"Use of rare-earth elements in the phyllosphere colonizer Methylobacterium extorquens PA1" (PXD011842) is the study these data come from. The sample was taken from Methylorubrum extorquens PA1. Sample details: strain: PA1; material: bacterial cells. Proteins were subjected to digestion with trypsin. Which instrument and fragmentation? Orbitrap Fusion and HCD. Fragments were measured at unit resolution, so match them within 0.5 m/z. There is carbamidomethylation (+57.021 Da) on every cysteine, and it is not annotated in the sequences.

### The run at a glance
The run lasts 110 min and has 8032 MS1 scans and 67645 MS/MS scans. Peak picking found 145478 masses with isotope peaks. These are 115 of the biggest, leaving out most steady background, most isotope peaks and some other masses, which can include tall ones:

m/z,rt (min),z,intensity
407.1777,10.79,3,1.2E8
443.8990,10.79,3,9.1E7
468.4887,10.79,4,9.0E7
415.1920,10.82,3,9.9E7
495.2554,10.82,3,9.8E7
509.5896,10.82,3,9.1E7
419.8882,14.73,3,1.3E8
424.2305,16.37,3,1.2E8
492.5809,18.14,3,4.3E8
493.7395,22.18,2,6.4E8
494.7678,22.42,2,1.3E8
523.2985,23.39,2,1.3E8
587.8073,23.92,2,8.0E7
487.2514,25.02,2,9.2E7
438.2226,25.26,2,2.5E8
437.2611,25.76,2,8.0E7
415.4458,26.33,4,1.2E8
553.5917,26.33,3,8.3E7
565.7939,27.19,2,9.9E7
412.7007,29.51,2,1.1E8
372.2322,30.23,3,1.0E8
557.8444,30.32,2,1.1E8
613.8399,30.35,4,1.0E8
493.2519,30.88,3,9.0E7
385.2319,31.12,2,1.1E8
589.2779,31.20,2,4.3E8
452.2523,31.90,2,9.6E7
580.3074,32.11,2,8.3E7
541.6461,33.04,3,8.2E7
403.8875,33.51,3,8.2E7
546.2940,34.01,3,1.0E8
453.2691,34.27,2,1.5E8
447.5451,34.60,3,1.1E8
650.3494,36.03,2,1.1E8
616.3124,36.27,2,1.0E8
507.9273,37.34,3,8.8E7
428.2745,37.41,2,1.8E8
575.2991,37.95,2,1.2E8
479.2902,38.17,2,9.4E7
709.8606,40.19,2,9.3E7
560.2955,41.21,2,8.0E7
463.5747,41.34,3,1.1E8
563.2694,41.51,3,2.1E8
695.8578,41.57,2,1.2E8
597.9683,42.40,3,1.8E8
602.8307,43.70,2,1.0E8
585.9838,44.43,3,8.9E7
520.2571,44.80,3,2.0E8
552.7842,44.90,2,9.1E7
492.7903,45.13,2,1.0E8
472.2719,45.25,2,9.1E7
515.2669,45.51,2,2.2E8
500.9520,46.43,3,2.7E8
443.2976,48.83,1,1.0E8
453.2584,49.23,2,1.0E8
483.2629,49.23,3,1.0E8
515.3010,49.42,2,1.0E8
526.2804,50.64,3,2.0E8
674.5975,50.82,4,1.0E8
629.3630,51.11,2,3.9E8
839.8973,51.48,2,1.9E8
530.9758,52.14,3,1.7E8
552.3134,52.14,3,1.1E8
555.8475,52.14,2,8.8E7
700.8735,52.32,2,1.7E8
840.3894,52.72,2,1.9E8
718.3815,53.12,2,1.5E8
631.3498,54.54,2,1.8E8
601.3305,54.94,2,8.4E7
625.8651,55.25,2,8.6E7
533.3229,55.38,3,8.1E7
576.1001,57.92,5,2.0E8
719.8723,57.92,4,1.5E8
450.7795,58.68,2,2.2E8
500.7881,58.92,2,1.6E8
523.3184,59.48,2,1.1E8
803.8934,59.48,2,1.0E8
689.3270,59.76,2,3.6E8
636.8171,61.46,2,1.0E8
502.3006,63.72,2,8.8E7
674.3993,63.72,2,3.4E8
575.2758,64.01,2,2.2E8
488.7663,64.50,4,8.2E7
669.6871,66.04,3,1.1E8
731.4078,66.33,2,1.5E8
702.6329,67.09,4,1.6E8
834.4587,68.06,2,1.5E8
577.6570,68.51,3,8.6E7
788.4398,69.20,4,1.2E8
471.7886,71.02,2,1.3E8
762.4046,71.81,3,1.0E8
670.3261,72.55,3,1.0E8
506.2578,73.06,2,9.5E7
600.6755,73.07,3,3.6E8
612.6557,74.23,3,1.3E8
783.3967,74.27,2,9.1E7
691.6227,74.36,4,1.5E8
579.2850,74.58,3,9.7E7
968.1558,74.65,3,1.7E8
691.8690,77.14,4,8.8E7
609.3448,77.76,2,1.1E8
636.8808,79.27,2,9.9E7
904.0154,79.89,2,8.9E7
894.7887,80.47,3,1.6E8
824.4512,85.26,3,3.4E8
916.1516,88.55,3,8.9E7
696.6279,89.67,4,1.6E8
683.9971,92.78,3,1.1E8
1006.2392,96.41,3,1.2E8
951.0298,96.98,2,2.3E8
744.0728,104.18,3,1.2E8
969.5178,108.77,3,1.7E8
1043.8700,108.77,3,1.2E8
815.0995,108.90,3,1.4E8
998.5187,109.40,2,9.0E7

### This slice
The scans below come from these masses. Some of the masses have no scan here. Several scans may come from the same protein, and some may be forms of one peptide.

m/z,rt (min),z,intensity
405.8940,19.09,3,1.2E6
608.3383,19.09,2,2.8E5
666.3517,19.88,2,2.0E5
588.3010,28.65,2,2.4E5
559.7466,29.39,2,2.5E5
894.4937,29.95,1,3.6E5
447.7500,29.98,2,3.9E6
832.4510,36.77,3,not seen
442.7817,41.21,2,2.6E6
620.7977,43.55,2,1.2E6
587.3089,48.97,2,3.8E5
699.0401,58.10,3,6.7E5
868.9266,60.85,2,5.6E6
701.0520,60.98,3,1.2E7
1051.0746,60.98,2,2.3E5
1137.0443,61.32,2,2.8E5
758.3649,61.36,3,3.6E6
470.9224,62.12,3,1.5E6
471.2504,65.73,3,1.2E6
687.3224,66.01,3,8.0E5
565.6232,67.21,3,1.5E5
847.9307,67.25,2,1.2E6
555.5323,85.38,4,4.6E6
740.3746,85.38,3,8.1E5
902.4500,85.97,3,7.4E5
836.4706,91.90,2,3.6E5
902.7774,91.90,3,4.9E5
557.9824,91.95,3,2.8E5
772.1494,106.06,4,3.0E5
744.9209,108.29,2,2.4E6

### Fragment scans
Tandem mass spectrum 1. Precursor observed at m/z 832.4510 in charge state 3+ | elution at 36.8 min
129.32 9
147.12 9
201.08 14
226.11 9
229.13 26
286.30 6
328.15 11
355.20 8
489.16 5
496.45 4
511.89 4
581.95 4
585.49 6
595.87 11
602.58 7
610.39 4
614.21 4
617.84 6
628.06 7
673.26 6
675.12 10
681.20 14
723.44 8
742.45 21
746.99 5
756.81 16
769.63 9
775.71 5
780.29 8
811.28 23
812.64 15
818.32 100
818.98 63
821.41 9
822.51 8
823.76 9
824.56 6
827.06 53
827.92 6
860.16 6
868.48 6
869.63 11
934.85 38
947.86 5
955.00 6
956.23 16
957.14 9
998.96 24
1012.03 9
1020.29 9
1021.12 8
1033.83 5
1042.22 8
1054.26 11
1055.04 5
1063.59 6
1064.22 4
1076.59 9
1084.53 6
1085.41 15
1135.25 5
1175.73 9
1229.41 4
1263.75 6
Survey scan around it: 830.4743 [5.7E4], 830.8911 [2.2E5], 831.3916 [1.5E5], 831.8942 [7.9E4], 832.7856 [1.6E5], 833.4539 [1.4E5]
Potential peptides: no reliable match

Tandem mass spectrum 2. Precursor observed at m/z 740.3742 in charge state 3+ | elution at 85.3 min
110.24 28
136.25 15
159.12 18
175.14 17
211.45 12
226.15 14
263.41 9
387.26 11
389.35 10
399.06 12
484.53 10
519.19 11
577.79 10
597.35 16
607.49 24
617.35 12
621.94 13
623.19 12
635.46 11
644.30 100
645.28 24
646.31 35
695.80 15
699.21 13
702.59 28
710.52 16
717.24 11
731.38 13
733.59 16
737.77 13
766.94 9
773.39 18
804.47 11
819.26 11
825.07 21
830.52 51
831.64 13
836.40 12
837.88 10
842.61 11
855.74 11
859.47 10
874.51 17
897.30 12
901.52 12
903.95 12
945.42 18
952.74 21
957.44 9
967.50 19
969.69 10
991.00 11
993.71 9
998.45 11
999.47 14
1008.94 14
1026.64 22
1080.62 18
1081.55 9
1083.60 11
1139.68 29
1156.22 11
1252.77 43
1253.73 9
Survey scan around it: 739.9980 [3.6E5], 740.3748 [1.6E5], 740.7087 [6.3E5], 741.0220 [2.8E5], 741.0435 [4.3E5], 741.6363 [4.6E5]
Potential peptides:
#1 LGLDHVDLYLIHWPCPDR | almost certain
Protein: Oxidoreductase (BK022_00745, A0A1S1P982, Methylorubrum extorquens)
Explained peaks: imm(H) at 110.24 | imm(Y) at 136.25 | imm(W) at 159.12 | y1 at 175.14 | y3 at 387.26 | y7++ at 484.53 | y9++ at 597.35 | b6 at 635.46 | y5 at 644.30 | y5 M+1 at 645.28 | y15+++ at 646.31 | y6 at 830.52 | y6 M+1 at 831.64 | y13++ at 842.61 | y7 at 967.50 | b9 at 1026.64 | y8 at 1080.62 | y8 M+1 at 1081.55 | b10 at 1139.68 | b11 at 1252.77 | b11 M+1 at 1253.73

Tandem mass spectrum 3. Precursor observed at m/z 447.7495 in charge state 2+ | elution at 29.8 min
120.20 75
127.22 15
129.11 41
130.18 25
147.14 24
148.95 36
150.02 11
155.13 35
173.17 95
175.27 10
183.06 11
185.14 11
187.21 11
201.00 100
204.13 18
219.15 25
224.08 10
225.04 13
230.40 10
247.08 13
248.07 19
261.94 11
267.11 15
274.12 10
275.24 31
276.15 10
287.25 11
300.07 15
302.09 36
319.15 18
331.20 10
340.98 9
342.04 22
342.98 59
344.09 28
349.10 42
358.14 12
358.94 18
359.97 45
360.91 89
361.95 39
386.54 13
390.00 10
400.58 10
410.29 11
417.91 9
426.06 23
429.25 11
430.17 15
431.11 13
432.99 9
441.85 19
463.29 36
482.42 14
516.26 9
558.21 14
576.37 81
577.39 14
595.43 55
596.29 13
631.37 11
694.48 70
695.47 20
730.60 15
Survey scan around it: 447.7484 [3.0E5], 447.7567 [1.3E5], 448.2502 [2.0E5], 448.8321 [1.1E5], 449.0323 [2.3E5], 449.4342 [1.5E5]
Potential peptides:
#1 AEVFVTTK | almost certain
Protein: Oxidoreductase (BK022_00745, A0A1S1P982, Methylorubrum extorquens)
Explained peaks: imm(F) at 120.20 | y1-H2O at 129.11 | y1 at 147.14 | a2 at 173.17 | b2-H2O at 183.06 | b2 at 201.00 | y2 at 248.07 | b3 at 300.07 | y3-H2O at 331.20 | y3 at 349.10 | b4-H2O at 429.25 | y5 at 595.43 | y5 M+1 at 596.29 | y6 at 694.48 | y6 M+1 at 695.47

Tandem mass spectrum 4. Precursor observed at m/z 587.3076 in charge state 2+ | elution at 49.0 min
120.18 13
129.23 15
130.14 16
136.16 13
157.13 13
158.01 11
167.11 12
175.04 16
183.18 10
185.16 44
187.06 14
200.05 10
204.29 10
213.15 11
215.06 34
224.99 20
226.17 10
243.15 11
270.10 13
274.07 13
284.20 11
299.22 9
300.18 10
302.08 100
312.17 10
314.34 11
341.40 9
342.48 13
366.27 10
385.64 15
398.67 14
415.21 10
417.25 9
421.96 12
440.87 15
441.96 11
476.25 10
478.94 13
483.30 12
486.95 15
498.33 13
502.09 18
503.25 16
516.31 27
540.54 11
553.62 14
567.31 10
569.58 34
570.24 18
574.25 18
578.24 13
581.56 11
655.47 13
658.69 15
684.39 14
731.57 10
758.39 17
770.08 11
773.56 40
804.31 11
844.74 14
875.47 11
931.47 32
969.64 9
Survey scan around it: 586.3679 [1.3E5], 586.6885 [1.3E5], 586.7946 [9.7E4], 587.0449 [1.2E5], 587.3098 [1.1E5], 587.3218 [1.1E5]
Potential peptides:
#1 ELSADAAVLER | almost certain
Protein: Protein translocase subunit SecA (secA, B7KUB4, Methylorubrum extorquens)
Explained peaks: y1-H2O at 157.13 | y1 at 175.04 | a2 at 215.06 | b2 at 243.15 | a3 at 302.08 | b3-H2O at 312.17 | y3 at 417.25 | b5-H2O or y4-H2O at 498.33 | b5 or y4 at 516.31 | y7 at 773.56 | y8 at 844.74 | y9 at 931.47

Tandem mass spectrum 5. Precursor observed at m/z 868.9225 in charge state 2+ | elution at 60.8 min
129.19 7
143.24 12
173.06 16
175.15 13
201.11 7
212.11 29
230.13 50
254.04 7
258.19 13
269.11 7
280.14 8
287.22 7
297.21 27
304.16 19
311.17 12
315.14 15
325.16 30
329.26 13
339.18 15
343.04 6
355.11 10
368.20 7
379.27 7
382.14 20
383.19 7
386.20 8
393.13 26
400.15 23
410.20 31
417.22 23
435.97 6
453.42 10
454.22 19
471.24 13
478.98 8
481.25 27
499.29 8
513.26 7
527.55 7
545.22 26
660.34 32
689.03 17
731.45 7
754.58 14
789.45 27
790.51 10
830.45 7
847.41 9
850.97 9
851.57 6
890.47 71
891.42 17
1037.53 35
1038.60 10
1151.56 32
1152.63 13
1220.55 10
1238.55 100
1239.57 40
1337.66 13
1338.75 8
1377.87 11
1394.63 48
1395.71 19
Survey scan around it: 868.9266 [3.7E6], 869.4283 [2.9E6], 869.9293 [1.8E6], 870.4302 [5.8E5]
Potential peptides:
#1 AASIGVSNFTEDQLER | almost certain
Protein: Oxidoreductase (BK022_00745, A0A1S1P982, Methylorubrum extorquens)
Explained peaks: b2 at 143.24 | y1 at 175.15 | b3-H2O at 212.11 | b3 at 230.13 | y2-NH3 at 287.22 | y2 at 304.16 | a4 at 315.14 | b4-H2O at 325.16 | b5-H2O at 382.14 | b5 at 400.15 | y3 at 417.22 | a6 at 471.24 | b6-H2O at 481.25 | b6 at 499.29 | y4 at 545.22 | y5 at 660.34 | y12-H2O++ at 689.03 | y13++ at 754.58 | y6 at 789.45 | y6 M+1 at 790.51 | b9-NH3 at 830.45 | b9 at 847.41 | y7 at 890.47 | y7 M+1 at 891.42 | y8 at 1037.53 | y8 M+1 at 1038.60 | y9 at 1151.56 | y9 M+1 at 1152.63 | y10-H2O at 1220.55 | y10 at 1238.55 | y10 M+1 at 1239.57 | y11 at 1337.66 | y11 M+1 at 1338.75 | y12 at 1394.63 | y12 M+1 at 1395.71

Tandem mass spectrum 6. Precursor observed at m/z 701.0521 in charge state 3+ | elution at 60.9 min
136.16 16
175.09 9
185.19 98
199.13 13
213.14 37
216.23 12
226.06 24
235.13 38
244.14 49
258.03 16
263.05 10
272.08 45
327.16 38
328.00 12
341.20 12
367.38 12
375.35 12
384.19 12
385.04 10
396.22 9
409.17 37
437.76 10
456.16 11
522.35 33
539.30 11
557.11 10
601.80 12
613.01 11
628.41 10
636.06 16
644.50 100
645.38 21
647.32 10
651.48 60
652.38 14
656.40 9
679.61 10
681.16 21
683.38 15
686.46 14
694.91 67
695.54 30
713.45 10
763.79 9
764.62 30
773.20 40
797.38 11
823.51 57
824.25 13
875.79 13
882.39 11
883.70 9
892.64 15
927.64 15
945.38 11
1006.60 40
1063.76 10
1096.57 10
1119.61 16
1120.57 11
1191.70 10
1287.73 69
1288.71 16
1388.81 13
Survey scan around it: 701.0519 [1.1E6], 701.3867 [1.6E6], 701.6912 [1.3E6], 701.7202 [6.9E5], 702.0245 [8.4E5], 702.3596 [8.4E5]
Potential peptides:
#1 LVNETGVTPALNQIELHPR | almost certain
Protein: Oxidoreductase (BK022_00745, A0A1S1P982, Methylorubrum extorquens)
Explained peaks: y1 at 175.09 | a2 at 185.19 | b2 at 213.14 | y2 at 272.08 | b3 at 327.16 | y3 at 409.17 | b4 or b9++ at 456.16 | y4 at 522.35 | b5-H2O or b11-H2O++ at 539.30 | b5 at 557.11 | y11++ at 644.50 | y5 at 651.48 | y5 M+1 at 652.38 | y12++ at 694.91 | b7 at 713.45 | y6 or y14-NH3++ at 764.62 | y14++ at 773.20 | b8-NH3 at 797.38 | y15++ at 823.51 | y7 at 892.64 | y17++ at 945.38 | y8 at 1006.60 | y9 at 1119.61 | y9 M+1 at 1120.57 | b12-H2O at 1191.70 | y11 at 1287.73 | y11 M+1 at 1288.71 | y12 at 1388.81

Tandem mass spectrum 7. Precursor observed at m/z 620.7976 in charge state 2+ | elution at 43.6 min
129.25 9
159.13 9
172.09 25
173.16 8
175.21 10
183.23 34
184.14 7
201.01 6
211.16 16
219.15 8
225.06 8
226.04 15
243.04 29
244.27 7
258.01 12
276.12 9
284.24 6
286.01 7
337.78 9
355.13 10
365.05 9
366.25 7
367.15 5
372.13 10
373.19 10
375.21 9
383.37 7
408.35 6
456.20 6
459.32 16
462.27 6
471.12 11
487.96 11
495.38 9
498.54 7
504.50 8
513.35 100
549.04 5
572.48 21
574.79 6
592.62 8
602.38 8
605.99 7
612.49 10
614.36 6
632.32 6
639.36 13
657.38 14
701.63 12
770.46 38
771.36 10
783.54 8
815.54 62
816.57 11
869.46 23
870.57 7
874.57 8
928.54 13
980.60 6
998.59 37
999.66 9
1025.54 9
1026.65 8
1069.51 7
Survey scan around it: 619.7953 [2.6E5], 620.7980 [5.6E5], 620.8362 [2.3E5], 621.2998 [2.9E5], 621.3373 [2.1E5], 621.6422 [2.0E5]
Potential peptides:
#1 NGAEVMTYVEK | almost certain
Protein: Protein translocase subunit SecA (secA, B7KUB4, Methylorubrum extorquens)
Explained peaks: y1-H2O at 129.25 | b2 at 172.09 | b3-H2O at 225.06 | b3-NH3 at 226.04 | b3 at 243.04 | y2 at 276.12 | b4-NH3 at 355.13 | b4 at 372.13 | y3 at 375.21 | b5 at 471.12 | b6 at 602.38 | y5 at 639.36 | y6 at 770.46 | y6 M+1 at 771.36 | y7 at 869.46 | y7 M+1 at 870.57 | y8-H2O at 980.60 | y8 at 998.59 | y8 M+1 at 999.66 | y9 at 1069.51

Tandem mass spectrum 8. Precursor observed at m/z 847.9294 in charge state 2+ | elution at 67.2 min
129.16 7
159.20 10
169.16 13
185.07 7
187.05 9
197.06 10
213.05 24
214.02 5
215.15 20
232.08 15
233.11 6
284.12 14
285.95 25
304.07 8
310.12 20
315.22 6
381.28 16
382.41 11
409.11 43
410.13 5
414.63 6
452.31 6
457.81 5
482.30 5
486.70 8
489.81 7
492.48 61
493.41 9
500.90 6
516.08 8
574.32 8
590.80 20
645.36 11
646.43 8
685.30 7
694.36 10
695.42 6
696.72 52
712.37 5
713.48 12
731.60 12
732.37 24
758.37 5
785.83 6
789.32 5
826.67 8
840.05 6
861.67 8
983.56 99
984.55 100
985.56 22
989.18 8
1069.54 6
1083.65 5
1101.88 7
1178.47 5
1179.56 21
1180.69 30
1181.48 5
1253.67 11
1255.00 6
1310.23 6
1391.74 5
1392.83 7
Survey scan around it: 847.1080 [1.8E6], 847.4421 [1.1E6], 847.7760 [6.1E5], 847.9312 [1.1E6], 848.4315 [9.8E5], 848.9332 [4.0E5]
Potential peptides:
#1 MTAPDPVPQIALNDGR | almost certain
Protein: Oxidoreductase (BK022_00745, A0A1S1P982, Methylorubrum extorquens)
Explained peaks: b2-H2O or y2-NH3 at 215.15 | y2 at 232.08 | b3-H2O at 285.95 | b3 at 304.07 | y9++ at 492.48 | b5 at 516.08 | y5 at 574.32 | y11++ at 590.80 | y6 at 645.36 | b7-H2O at 694.36 | y13++ at 696.72 | b7 at 712.37 | y7 at 758.37 | y9 at 983.56 | y11 at 1179.56 | y13 at 1391.74

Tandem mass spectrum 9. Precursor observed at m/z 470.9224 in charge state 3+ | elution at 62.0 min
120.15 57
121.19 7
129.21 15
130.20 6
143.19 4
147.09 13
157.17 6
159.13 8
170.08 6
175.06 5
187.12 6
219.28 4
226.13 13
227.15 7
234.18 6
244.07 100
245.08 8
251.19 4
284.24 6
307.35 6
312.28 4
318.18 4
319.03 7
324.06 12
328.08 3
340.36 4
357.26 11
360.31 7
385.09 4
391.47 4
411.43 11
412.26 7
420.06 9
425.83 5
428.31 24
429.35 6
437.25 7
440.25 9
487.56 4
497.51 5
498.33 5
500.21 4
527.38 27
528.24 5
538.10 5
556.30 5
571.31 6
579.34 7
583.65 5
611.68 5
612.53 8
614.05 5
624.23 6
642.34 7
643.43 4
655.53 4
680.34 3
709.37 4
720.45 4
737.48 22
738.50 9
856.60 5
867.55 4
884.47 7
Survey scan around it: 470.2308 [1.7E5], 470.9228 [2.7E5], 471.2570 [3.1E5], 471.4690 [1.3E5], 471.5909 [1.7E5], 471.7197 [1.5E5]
Potential peptides:
#1 WHIENGFVAIPK | almost certain
Protein: Oxidoreductase (BK022_00745, A0A1S1P982, Methylorubrum extorquens)
Explained peaks: imm(F) at 120.15 | y1-H2O at 129.21 | y1 at 147.09 | imm(W) at 159.13 | y2-H2O at 226.13 | y2 at 244.07 | b2 at 324.06 | y3 at 357.26 | y4 at 428.31 | y4 M+1 at 429.35 | b3 at 437.25 | y5 at 527.38 | y5 M+1 at 528.24 | b5 at 680.34 | b6 at 737.48 | b6 M+1 at 738.50 | b7 at 884.47

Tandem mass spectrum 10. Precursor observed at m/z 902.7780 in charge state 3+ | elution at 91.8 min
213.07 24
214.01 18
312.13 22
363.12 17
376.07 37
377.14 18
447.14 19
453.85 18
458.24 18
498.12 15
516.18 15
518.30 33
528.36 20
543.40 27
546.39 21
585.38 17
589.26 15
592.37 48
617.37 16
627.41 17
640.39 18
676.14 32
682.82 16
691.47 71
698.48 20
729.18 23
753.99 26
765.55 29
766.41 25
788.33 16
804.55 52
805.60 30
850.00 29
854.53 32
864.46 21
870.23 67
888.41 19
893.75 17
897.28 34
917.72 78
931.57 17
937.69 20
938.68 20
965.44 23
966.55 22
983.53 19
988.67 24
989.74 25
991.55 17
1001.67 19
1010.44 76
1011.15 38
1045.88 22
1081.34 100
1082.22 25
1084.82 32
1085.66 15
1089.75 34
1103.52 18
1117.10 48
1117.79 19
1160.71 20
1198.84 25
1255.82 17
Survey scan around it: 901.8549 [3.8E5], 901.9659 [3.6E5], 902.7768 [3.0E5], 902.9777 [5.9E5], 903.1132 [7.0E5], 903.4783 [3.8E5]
Potential peptides:
#1 VPDYAAAAQLINEHEFGN[+0.9840]GTAIFTR | about even
Protein: methylmalonate-semialdehyde dehydrogenase (CoA acylating) (KEC54_07210, A0AAX3WID3, Methylorubrum extorquens), if the peptide is right
Explained peaks: b3 at 312.13 | a5 or y4-H2O at 518.30 | b5 at 546.39 | y5-H2O or a6 at 589.26 | b6 at 617.37 | y12++ at 676.14 | y7 at 765.55 | y9 at 937.69 | b10-NH3 at 983.53 | y18++ at 1010.44 | y19++ at 1045.88 | y20++ at 1081.34 | y10 at 1084.82 | y10 M+1 at 1085.66 | y23++ at 1255.82

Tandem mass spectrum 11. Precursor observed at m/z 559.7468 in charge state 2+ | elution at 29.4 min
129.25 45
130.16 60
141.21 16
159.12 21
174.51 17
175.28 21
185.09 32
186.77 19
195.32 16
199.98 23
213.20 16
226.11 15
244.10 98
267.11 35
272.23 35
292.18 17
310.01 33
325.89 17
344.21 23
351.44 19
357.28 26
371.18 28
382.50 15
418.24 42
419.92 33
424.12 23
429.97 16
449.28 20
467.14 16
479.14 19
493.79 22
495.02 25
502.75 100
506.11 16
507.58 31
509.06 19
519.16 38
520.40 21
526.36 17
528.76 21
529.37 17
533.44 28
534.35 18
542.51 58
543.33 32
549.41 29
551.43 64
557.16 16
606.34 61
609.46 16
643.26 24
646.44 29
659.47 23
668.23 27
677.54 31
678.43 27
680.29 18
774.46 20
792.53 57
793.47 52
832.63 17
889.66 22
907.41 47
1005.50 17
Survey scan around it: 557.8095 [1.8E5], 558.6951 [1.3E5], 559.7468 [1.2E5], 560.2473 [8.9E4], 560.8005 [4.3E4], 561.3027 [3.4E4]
Potential peptides:
#1 NPDDASTWGR | almost certain
Protein: Protein translocase subunit SecA (secA, B7KUB4, Methylorubrum extorquens)
Explained peaks: imm(W) at 159.12 | y1 at 175.28 | y3 at 418.24 | b4-H2O at 424.12 | y9++ at 502.75 | y4 at 519.16 | y5 at 606.34 | y6 at 677.54 | y7-H2O at 774.46 | y7 at 792.53 | y8 at 907.41

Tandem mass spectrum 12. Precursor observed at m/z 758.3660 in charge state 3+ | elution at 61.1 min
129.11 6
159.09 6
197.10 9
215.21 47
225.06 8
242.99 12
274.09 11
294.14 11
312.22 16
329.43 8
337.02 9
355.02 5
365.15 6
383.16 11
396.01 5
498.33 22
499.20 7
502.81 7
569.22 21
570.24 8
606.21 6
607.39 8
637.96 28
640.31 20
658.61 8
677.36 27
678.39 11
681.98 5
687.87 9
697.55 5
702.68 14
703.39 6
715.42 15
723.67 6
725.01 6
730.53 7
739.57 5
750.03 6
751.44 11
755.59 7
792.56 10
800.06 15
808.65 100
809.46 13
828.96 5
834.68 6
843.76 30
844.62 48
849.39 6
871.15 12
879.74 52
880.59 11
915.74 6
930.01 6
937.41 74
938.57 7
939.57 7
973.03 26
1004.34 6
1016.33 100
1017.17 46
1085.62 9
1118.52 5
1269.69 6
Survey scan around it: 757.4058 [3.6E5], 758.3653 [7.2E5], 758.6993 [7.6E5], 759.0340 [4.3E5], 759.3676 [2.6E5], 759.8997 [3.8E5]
Relative to scan 11, the neutral mass is about 1154.60 Da heavier. The peaks in common include that scan's y5, y6, y7 and y9++.
Potential peptides:
#1 ELSADAAVLERNPDDASTWGR | almost certain
Protein: Protein translocase subunit SecA (secA, B7KUB4, Methylorubrum extorquens)
Explained peaks: imm(W) at 159.09 | a2 at 215.21 | b2-H2O at 225.06 | b2 at 242.99 | b6++ at 294.14 | b3-H2O at 312.22 | b4-H2O at 383.16 | b5-H2O at 498.33 | b5-H2O M+1 at 499.20 | y9++ at 502.81 | b6-H2O or b11-H2O++ at 569.22 | y5 at 606.21 | y11++ at 637.96 | b7-H2O at 640.31 | y6 at 677.36 | y6 M+1 at 678.39 | y12++ at 702.68 | y20+++ at 715.42 | y13-H2O++ at 750.03 | y7 at 792.56 | y14++ at 808.65 | y15++ at 843.76 | y16++ at 879.74 | y17++ at 937.41 | y9 at 1004.34 | y19++ at 1016.33 | y10 at 1118.52 | b12 at 1269.69

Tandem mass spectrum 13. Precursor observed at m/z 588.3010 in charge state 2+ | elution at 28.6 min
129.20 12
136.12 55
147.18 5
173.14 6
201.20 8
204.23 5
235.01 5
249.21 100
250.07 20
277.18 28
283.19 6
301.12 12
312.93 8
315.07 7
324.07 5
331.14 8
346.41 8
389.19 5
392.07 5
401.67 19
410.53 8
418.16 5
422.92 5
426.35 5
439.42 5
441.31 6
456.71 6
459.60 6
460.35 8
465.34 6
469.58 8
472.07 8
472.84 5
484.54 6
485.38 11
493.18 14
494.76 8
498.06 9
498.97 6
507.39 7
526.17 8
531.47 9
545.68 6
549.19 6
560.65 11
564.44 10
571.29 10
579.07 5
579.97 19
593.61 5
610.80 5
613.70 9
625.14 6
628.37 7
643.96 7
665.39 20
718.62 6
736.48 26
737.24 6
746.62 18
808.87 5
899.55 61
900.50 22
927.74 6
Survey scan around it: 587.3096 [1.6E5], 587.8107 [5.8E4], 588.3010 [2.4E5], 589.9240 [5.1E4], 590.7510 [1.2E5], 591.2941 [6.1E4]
Potential peptides:
#1 YIYATATSTGK | almost certain
Protein: methylmalonate-semialdehyde dehydrogenase (CoA acylating) (KEC54_07210, A0AAX3WID3, Methylorubrum extorquens)
Explained peaks: y1-H2O at 129.20 | y1 at 147.18 | y2 at 204.23 | a2 at 249.21 | b2 at 277.18 | y5 or b4-H2O at 493.18 | y6 at 564.44 | y7 or b6-H2O at 665.39 | y8 at 736.48 | y9 at 899.55 | y9 M+1 at 900.50

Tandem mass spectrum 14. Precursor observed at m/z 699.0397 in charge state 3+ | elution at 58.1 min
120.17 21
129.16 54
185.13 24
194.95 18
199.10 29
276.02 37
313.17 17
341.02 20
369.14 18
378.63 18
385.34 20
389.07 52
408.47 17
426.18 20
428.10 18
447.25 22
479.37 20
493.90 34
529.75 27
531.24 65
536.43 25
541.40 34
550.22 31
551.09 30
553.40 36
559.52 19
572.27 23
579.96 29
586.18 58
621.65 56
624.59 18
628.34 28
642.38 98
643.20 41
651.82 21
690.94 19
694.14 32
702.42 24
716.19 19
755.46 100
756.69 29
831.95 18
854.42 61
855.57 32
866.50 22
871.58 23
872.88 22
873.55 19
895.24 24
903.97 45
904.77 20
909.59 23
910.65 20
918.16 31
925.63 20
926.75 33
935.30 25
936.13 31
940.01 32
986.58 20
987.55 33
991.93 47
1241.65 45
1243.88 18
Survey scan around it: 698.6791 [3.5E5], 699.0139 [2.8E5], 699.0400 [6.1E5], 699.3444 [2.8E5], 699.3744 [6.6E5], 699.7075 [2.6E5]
Potential peptides:
#1 ILEERTDELAAVITAEHGK | almost certain
Protein: methylmalonate-semialdehyde dehydrogenase (CoA acylating) (KEC54_07210, A0AAX3WID3, Methylorubrum extorquens)
Explained peaks: y1-H2O at 129.16 | b8++ at 493.90 | y5 at 541.40 | b9++ at 550.22 | b10++ at 586.18 | b11++ at 621.65 | y6 at 642.38 | y6 M+1 at 643.20 | y7 at 755.46 | y8 at 854.42 | y8 M+1 at 855.57 | y9 at 925.63 | y17++ at 935.30 | b8 at 986.58 | y18++ at 991.93 | b11 at 1241.65

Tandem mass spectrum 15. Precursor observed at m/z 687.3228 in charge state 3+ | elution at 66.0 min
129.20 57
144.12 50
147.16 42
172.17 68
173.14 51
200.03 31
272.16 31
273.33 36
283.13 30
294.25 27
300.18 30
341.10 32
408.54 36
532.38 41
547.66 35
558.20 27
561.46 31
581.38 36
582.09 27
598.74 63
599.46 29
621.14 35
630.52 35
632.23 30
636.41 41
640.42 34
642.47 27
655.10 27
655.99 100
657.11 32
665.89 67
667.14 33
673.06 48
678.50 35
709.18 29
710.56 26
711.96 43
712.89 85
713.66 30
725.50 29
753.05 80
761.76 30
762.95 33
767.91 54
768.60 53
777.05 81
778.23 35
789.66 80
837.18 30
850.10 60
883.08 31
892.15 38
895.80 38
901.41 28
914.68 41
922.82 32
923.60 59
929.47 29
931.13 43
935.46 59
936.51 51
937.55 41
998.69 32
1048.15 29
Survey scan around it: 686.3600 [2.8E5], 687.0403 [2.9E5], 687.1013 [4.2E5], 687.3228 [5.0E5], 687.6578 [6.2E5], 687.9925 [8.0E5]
Potential peptides: not identified

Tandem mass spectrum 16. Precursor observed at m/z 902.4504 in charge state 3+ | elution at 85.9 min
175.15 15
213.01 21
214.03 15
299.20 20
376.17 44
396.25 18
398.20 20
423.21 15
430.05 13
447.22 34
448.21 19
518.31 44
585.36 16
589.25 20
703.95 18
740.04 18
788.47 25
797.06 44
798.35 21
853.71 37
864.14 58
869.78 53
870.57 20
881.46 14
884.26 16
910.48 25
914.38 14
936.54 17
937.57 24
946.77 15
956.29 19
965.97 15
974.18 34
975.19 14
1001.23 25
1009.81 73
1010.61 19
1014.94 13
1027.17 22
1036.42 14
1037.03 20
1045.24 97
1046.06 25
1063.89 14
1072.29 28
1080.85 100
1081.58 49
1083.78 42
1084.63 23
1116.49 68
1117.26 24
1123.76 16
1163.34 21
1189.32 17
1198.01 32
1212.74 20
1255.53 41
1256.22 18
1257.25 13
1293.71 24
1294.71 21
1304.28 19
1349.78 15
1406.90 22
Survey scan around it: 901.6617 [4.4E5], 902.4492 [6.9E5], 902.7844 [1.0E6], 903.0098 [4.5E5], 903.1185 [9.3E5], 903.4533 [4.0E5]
Potential peptides:
#1 VPDYAAAAQLINEHEFGNGTAIFTR | almost certain
Protein: methylmalonate-semialdehyde dehydrogenase (CoA acylating) (KEC54_07210, A0AAX3WID3, Methylorubrum extorquens)
Explained peaks: y1 at 175.15 | y3 at 423.21 | a5 or y4-H2O at 518.31 | y5-H2O or a6 at 589.25 | y13++ at 740.04 | y14++ at 797.06 | y15++ at 853.71 | y24+++ at 869.78 | b17++ at 914.38 | y9 at 936.54 | y17++ at 974.18 | y18++ at 1009.81 | y19++ at 1045.24 | y20++ at 1080.85 | y10 at 1083.78 | y10 M+1 at 1084.63 | y21++ at 1116.49 | y22++ at 1198.01 | y11 at 1212.74 | y23++ at 1255.53 | y12 at 1349.78

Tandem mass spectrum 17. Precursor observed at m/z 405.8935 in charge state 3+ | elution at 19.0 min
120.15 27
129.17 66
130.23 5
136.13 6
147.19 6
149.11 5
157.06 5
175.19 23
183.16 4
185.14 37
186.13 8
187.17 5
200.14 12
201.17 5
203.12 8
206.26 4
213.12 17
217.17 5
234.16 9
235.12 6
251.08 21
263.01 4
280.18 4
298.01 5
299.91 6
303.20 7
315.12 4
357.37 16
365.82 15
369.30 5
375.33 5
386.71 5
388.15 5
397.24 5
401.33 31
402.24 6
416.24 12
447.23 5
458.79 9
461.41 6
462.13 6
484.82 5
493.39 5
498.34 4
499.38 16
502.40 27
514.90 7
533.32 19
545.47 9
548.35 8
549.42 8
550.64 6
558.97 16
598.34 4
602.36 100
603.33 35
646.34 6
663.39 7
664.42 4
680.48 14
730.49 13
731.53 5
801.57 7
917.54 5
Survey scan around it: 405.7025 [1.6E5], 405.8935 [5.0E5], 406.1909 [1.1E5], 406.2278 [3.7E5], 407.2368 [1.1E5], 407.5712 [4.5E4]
Potential peptides:
#1 VLSDAKGEIQR | almost certain
Protein: methylmalonate-semialdehyde dehydrogenase (CoA acylating) (KEC54_07210, A0AAX3WID3, Methylorubrum extorquens)
Explained peaks: y1 at 175.19 | a2 at 185.14 | b2 at 213.12 | y2 at 303.20 | y6++ at 365.82 | b4-H2O at 397.24 | y7++ at 401.33 | y3 at 416.24 | y8++ at 458.79 | y9++ at 502.40 | y4 at 545.47 | y10++ at 558.97 | y5 at 602.36 | y5 M+1 at 603.33 | y6 at 730.49 | y6 M+1 at 731.53 | y7 at 801.57

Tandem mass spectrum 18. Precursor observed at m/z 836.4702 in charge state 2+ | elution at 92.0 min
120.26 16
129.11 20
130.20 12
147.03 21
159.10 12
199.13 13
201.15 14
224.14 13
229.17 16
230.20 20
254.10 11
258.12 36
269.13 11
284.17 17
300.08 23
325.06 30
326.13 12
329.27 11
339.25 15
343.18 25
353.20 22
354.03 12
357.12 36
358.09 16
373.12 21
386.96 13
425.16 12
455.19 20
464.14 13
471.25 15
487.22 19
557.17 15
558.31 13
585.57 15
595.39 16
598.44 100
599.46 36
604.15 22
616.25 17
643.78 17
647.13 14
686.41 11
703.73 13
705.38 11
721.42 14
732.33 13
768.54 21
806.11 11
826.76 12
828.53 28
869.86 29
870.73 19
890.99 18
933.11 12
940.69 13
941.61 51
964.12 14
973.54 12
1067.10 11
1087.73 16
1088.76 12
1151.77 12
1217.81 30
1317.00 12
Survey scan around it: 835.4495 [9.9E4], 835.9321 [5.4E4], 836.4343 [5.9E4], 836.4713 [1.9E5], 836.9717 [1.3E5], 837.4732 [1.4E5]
Potential peptides:
#1 GAEVVEFATGIPQLLK | almost certain
Protein: methylmalonate-semialdehyde dehydrogenase (CoA acylating) (KEC54_07210, A0AAX3WID3, Methylorubrum extorquens)
Explained peaks: imm(F) at 120.26 | b2 at 129.11 | y1 at 147.03 | a3 at 230.20 | b3 at 258.12 | a4 at 329.27 | b4-H2O at 339.25 | b4 at 357.12 | y3 at 373.12 | a6 at 557.17 | y5 at 598.44 | y5 M+1 at 599.46 | b7 at 732.33 | y7 at 768.54 | y9 at 940.69 | y10 at 1087.73 | y10 M+1 at 1088.76

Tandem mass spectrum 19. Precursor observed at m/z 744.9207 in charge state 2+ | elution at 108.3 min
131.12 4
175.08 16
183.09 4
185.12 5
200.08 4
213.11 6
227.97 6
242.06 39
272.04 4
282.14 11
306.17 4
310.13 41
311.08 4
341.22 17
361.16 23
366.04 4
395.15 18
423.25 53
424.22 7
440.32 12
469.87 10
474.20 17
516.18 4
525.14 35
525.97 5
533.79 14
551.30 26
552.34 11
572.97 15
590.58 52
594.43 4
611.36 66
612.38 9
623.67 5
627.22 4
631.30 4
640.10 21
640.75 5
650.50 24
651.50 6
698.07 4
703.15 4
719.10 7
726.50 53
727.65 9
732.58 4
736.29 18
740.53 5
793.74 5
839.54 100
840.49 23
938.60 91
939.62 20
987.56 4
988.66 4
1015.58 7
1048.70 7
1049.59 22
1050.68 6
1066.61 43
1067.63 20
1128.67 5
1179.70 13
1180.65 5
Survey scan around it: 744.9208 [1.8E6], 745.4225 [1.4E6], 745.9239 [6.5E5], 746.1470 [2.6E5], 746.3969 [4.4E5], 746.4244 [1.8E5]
Potential peptides:
#1 [-17.0265]-QVVLQVLDHLWR | almost certain
Protein: Protein translocase subunit SecA (secA, B7KUB4, Methylorubrum extorquens)
Explained peaks: y1 at 175.08 | a2 at 183.09 | a3 at 282.14 | b3 at 310.13 | y2 at 361.16 | b4 at 423.25 | b4 M+1 at 424.22 | y7++ at 469.87 | y3 at 474.20 | y8++ at 533.79 | b5 at 551.30 | b5 M+1 at 552.34 | y9++ at 590.58 | y4 at 611.36 | y4 M+1 at 612.38 | y10++ at 640.10 | b6 at 650.50 | b6 M+1 at 651.50 | y5 at 726.50 | y5 M+1 at 727.65 | y6 at 839.54 | y6 M+1 at 840.49 | y7 at 938.60 | y7 M+1 at 939.62 | a9 at 987.56 | b9 at 1015.58 | y8-H2O at 1048.70 | y8-NH3 at 1049.59 | y8-NH3 M+1 at 1050.68 | y8 at 1066.61 | y8 M+1 at 1067.63 | b10 at 1128.67 | y9 at 1179.70 | y9 M+1 at 1180.65

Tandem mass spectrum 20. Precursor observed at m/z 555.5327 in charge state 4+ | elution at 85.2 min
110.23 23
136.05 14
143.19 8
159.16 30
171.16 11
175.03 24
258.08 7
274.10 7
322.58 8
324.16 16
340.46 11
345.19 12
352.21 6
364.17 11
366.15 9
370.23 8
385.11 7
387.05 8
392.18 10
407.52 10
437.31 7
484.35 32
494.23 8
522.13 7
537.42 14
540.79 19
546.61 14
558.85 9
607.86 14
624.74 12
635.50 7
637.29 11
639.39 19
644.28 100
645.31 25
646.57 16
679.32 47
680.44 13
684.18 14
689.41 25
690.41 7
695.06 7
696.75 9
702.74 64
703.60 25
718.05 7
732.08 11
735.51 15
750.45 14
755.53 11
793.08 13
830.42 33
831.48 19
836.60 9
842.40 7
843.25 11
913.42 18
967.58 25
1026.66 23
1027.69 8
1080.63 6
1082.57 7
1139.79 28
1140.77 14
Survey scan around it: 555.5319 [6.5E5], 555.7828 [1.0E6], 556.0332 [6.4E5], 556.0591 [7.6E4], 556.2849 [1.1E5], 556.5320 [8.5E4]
Same neutral mass as scan 2, at another charge and at about the same time. Recurring here: that scan's b10, y1, y5, y6, y7, y7++, y8 and y13++.
Potential peptides:
#1 LGLDHVDLYLIHWPCPDR | almost certain
Protein: Oxidoreductase (BK022_00745, A0A1S1P982, Methylorubrum extorquens)
Explained peaks: imm(H) at 110.23 | imm(Y) at 136.05 | a2 at 143.19 | imm(W) at 159.16 | b2 at 171.16 | y1 at 175.03 | y4++ at 274.10 | y3-NH3 at 370.23 | y7++ at 484.35 | y14+++ at 607.86 | b6 at 635.50 | y5 at 644.28 | y5 M+1 at 645.31 | y10++ at 679.32 | y17+++ at 702.74 | y11++ at 735.51 | b7 at 750.45 | y12++ at 793.08 | y6 at 830.42 | y6 M+1 at 831.48 | y13++ at 842.40 | y7 at 967.58 | b9 at 1026.66 | b9 M+1 at 1027.69 | y8 at 1080.63 | b10 at 1139.79 | b10 M+1 at 1140.77

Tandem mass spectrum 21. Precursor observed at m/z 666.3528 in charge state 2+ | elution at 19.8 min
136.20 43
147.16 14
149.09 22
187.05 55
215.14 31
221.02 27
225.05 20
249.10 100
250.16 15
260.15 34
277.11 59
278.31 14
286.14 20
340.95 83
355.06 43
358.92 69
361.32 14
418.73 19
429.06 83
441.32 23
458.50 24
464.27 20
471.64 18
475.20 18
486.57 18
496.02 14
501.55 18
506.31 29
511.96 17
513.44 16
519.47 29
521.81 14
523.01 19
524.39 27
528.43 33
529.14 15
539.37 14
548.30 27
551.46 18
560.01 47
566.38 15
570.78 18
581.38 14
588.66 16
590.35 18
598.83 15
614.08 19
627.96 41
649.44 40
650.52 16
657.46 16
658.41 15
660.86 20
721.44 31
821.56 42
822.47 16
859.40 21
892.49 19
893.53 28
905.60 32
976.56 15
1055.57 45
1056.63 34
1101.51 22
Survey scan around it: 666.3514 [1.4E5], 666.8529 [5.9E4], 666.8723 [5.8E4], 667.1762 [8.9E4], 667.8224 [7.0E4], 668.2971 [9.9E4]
Relative to scan 13, the neutral mass is about 156.10 Da heavier. The peaks in common include scan 13's b2. Shifted by that mass: scan 13's y8 to 892.49 (y9 here), y9 to 1055.57 (y10 here).
Potential peptides:
#1 YIYATATSTGKR | highly likely
Protein: methylmalonate-semialdehyde dehydrogenase (CoA acylating) (KEC54_07210, A0AAX3WID3, Methylorubrum extorquens)
Explained peaks: a2 at 249.10 | b2 at 277.11 | y2-NH3 at 286.14 | y10++ at 528.43 | y5 at 548.30 | y6 at 649.44 | y6 M+1 at 650.52 | parent-H2O++ at 657.46 | y8 at 821.56 | y8 M+1 at 822.47 | y9 at 892.49 | y10 at 1055.57 | y10 M+1 at 1056.63

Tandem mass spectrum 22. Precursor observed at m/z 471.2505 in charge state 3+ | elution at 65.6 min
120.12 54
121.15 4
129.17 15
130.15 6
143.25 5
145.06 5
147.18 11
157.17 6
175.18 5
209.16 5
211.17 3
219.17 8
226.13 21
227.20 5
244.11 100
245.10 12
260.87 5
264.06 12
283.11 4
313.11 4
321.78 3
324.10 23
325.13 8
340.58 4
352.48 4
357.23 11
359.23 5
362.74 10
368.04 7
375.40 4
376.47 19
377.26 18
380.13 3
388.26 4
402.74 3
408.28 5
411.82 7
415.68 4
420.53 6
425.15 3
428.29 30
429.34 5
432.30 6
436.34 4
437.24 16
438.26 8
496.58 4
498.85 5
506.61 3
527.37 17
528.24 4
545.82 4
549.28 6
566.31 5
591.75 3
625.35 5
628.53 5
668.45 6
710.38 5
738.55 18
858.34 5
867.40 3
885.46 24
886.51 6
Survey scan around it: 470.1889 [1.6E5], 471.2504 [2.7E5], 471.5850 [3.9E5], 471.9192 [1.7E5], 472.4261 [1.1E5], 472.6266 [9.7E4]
Relative to scan 9, this peptide measures about 0.98 Da heavier. Shared peaks include that scan's b2, b3, y1, y2, y3, y4 and y5.
Potential peptides:
#1 WHIEN[+0.9840]GFVAIPK | highly likely
Protein: Oxidoreductase (BK022_00745, A0A1S1P982, Methylorubrum extorquens)
Explained peaks: imm(F) at 120.12 | y1-H2O at 129.17 | y1 at 147.18 | y2-H2O at 226.13 | y2 at 244.11 | y5++ at 264.06 | b2 at 324.10 | y3 at 357.23 | y4 at 428.29 | y4 M+1 at 429.34 | b3 at 437.24 | y5 at 527.37 | b4 at 566.31 | b6 at 738.55 | b7 at 885.46 | b7 M+1 at 886.51

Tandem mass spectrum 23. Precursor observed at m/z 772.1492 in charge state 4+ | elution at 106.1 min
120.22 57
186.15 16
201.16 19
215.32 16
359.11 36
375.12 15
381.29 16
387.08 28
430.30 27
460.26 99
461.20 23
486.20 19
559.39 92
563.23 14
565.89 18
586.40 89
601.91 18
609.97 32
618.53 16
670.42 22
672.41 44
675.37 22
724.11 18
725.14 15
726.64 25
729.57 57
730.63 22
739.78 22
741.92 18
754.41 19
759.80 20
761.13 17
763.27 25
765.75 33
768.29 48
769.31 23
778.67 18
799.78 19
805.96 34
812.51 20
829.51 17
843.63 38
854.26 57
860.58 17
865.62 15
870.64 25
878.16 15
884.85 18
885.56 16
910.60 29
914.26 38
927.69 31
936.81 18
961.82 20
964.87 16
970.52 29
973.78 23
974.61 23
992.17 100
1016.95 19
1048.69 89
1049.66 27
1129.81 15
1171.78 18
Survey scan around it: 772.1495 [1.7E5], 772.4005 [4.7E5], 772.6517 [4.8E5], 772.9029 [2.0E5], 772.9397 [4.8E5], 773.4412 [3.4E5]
Potential peptides:
#1 GFAQRDPLNEYKSEAFELFNGLVTALR | almost certain
Protein: Protein translocase subunit SecA (secA, B7KUB4, Methylorubrum extorquens)
Explained peaks: imm(F) at 120.22 | y3 at 359.11 | b4-NH3 or b7++ at 387.08 | y4 at 460.26 | y4 M+1 at 461.20 | y5 at 559.39 | y6 at 672.41 | b6 at 675.37 | y7 at 729.57 | y7 M+1 at 730.63 | y8 at 843.63 | b15++ at 854.26 | b8 at 885.56 | b16++ at 927.69 | b17++ at 992.17 | b18++ at 1048.69

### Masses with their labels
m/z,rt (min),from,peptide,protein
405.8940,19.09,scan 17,VLSDAKGEIQR,methylmalonate-semialdehyde dehydrogenase (CoA acylating) (A0AAX3WID3)
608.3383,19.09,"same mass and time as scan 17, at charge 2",VLSDAKGEIQR,methylmalonate-semialdehyde dehydrogenase (CoA acylating) (A0AAX3WID3)
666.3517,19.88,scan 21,YIYATATSTGKR,methylmalonate-semialdehyde dehydrogenase (CoA acylating) (A0AAX3WID3)
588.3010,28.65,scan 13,YIYATATSTGK,methylmalonate-semialdehyde dehydrogenase (CoA acylating) (A0AAX3WID3)
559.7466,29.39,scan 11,NPDDASTWGR,secA
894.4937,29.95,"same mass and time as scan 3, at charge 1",AEVFVTTK,Oxidoreductase (A0A1S1P982)
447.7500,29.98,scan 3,AEVFVTTK,Oxidoreductase (A0A1S1P982)
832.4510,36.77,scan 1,unknown,-
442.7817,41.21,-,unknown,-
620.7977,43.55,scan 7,NGAEVMTYVEK,secA
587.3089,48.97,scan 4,ELSADAAVLER,secA
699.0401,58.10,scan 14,ILEERTDELAAVITAEHGK,methylmalonate-semialdehyde dehydrogenase (CoA acylating) (A0AAX3WID3)
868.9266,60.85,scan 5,AASIGVSNFTEDQLER,Oxidoreductase (A0A1S1P982)
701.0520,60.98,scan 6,LVNETGVTPALNQIELHPR,Oxidoreductase (A0A1S1P982)
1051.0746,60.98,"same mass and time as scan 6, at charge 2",LVNETGVTPALNQIELHPR,Oxidoreductase (A0A1S1P982)
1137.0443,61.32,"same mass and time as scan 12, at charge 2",ELSADAAVLERNPDDASTWGR,secA
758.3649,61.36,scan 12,ELSADAAVLERNPDDASTWGR,secA
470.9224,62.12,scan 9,WHIENGFVAIPK,Oxidoreductase (A0A1S1P982)
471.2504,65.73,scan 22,WHIEN[+0.9840]GFVAIPK,Oxidoreductase (A0A1S1P982)
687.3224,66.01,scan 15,unknown,-
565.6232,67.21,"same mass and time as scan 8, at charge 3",MTAPDPVPQIALNDGR,Oxidoreductase (A0A1S1P982)
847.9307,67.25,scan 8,MTAPDPVPQIALNDGR,Oxidoreductase (A0A1S1P982)
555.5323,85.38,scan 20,LGLDHVDLYLIHWPCPDR,Oxidoreductase (A0A1S1P982)
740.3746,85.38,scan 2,LGLDHVDLYLIHWPCPDR,Oxidoreductase (A0A1S1P982)
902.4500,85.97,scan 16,VPDYAAAAQLINEHEFGNGTAIFTR,methylmalonate-semialdehyde dehydrogenase (CoA acylating) (A0AAX3WID3)
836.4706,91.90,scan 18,GAEVVEFATGIPQLLK,methylmalonate-semialdehyde dehydrogenase (CoA acylating) (A0AAX3WID3)
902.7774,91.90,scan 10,VPDYAAAAQLINEHEFGN[+0.9840]GTAIFTR (uncertain),"methylmalonate-semialdehyde dehydrogenase (CoA acylating) (A0AAX3WID3), if the peptide is right"
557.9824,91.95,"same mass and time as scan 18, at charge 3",GAEVVEFATGIPQLLK,methylmalonate-semialdehyde dehydrogenase (CoA acylating) (A0AAX3WID3)
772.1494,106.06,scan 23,GFAQRDPLNEYKSEAFELFNGLVTALR,secA
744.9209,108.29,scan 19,[-17.0265]-QVVLQVLDHLWR,secA

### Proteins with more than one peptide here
- Scans 2, 3, 5, 6, 8, 9, 20 and 22: 6 peptides of Oxidoreductase (BK022_00745, A0A1S1P982, Methylorubrum extorquens). These scans cover residues 1-16, 72-79, 101-118, 137-171 and 223-234 of its 278 residues.
- Scans 4, 7, 11, 12, 19 and 23: 6 peptides of Protein translocase subunit SecA (secA, B7KUB4, Methylorubrum extorquens). These scans cover residues 786-808, 825-851 and 924-944 of its 970 residues.
- Scans 13, 14, 16, 17, 18 and 21: 6 peptides of methylmalonate-semialdehyde dehydrogenase (CoA acylating) (KEC54_07210, A0AAX3WID3, Methylorubrum extorquens). These scans cover residues 76-121, 233-244 and 395-419 of its 499 residues. Scan 10 may belong here too.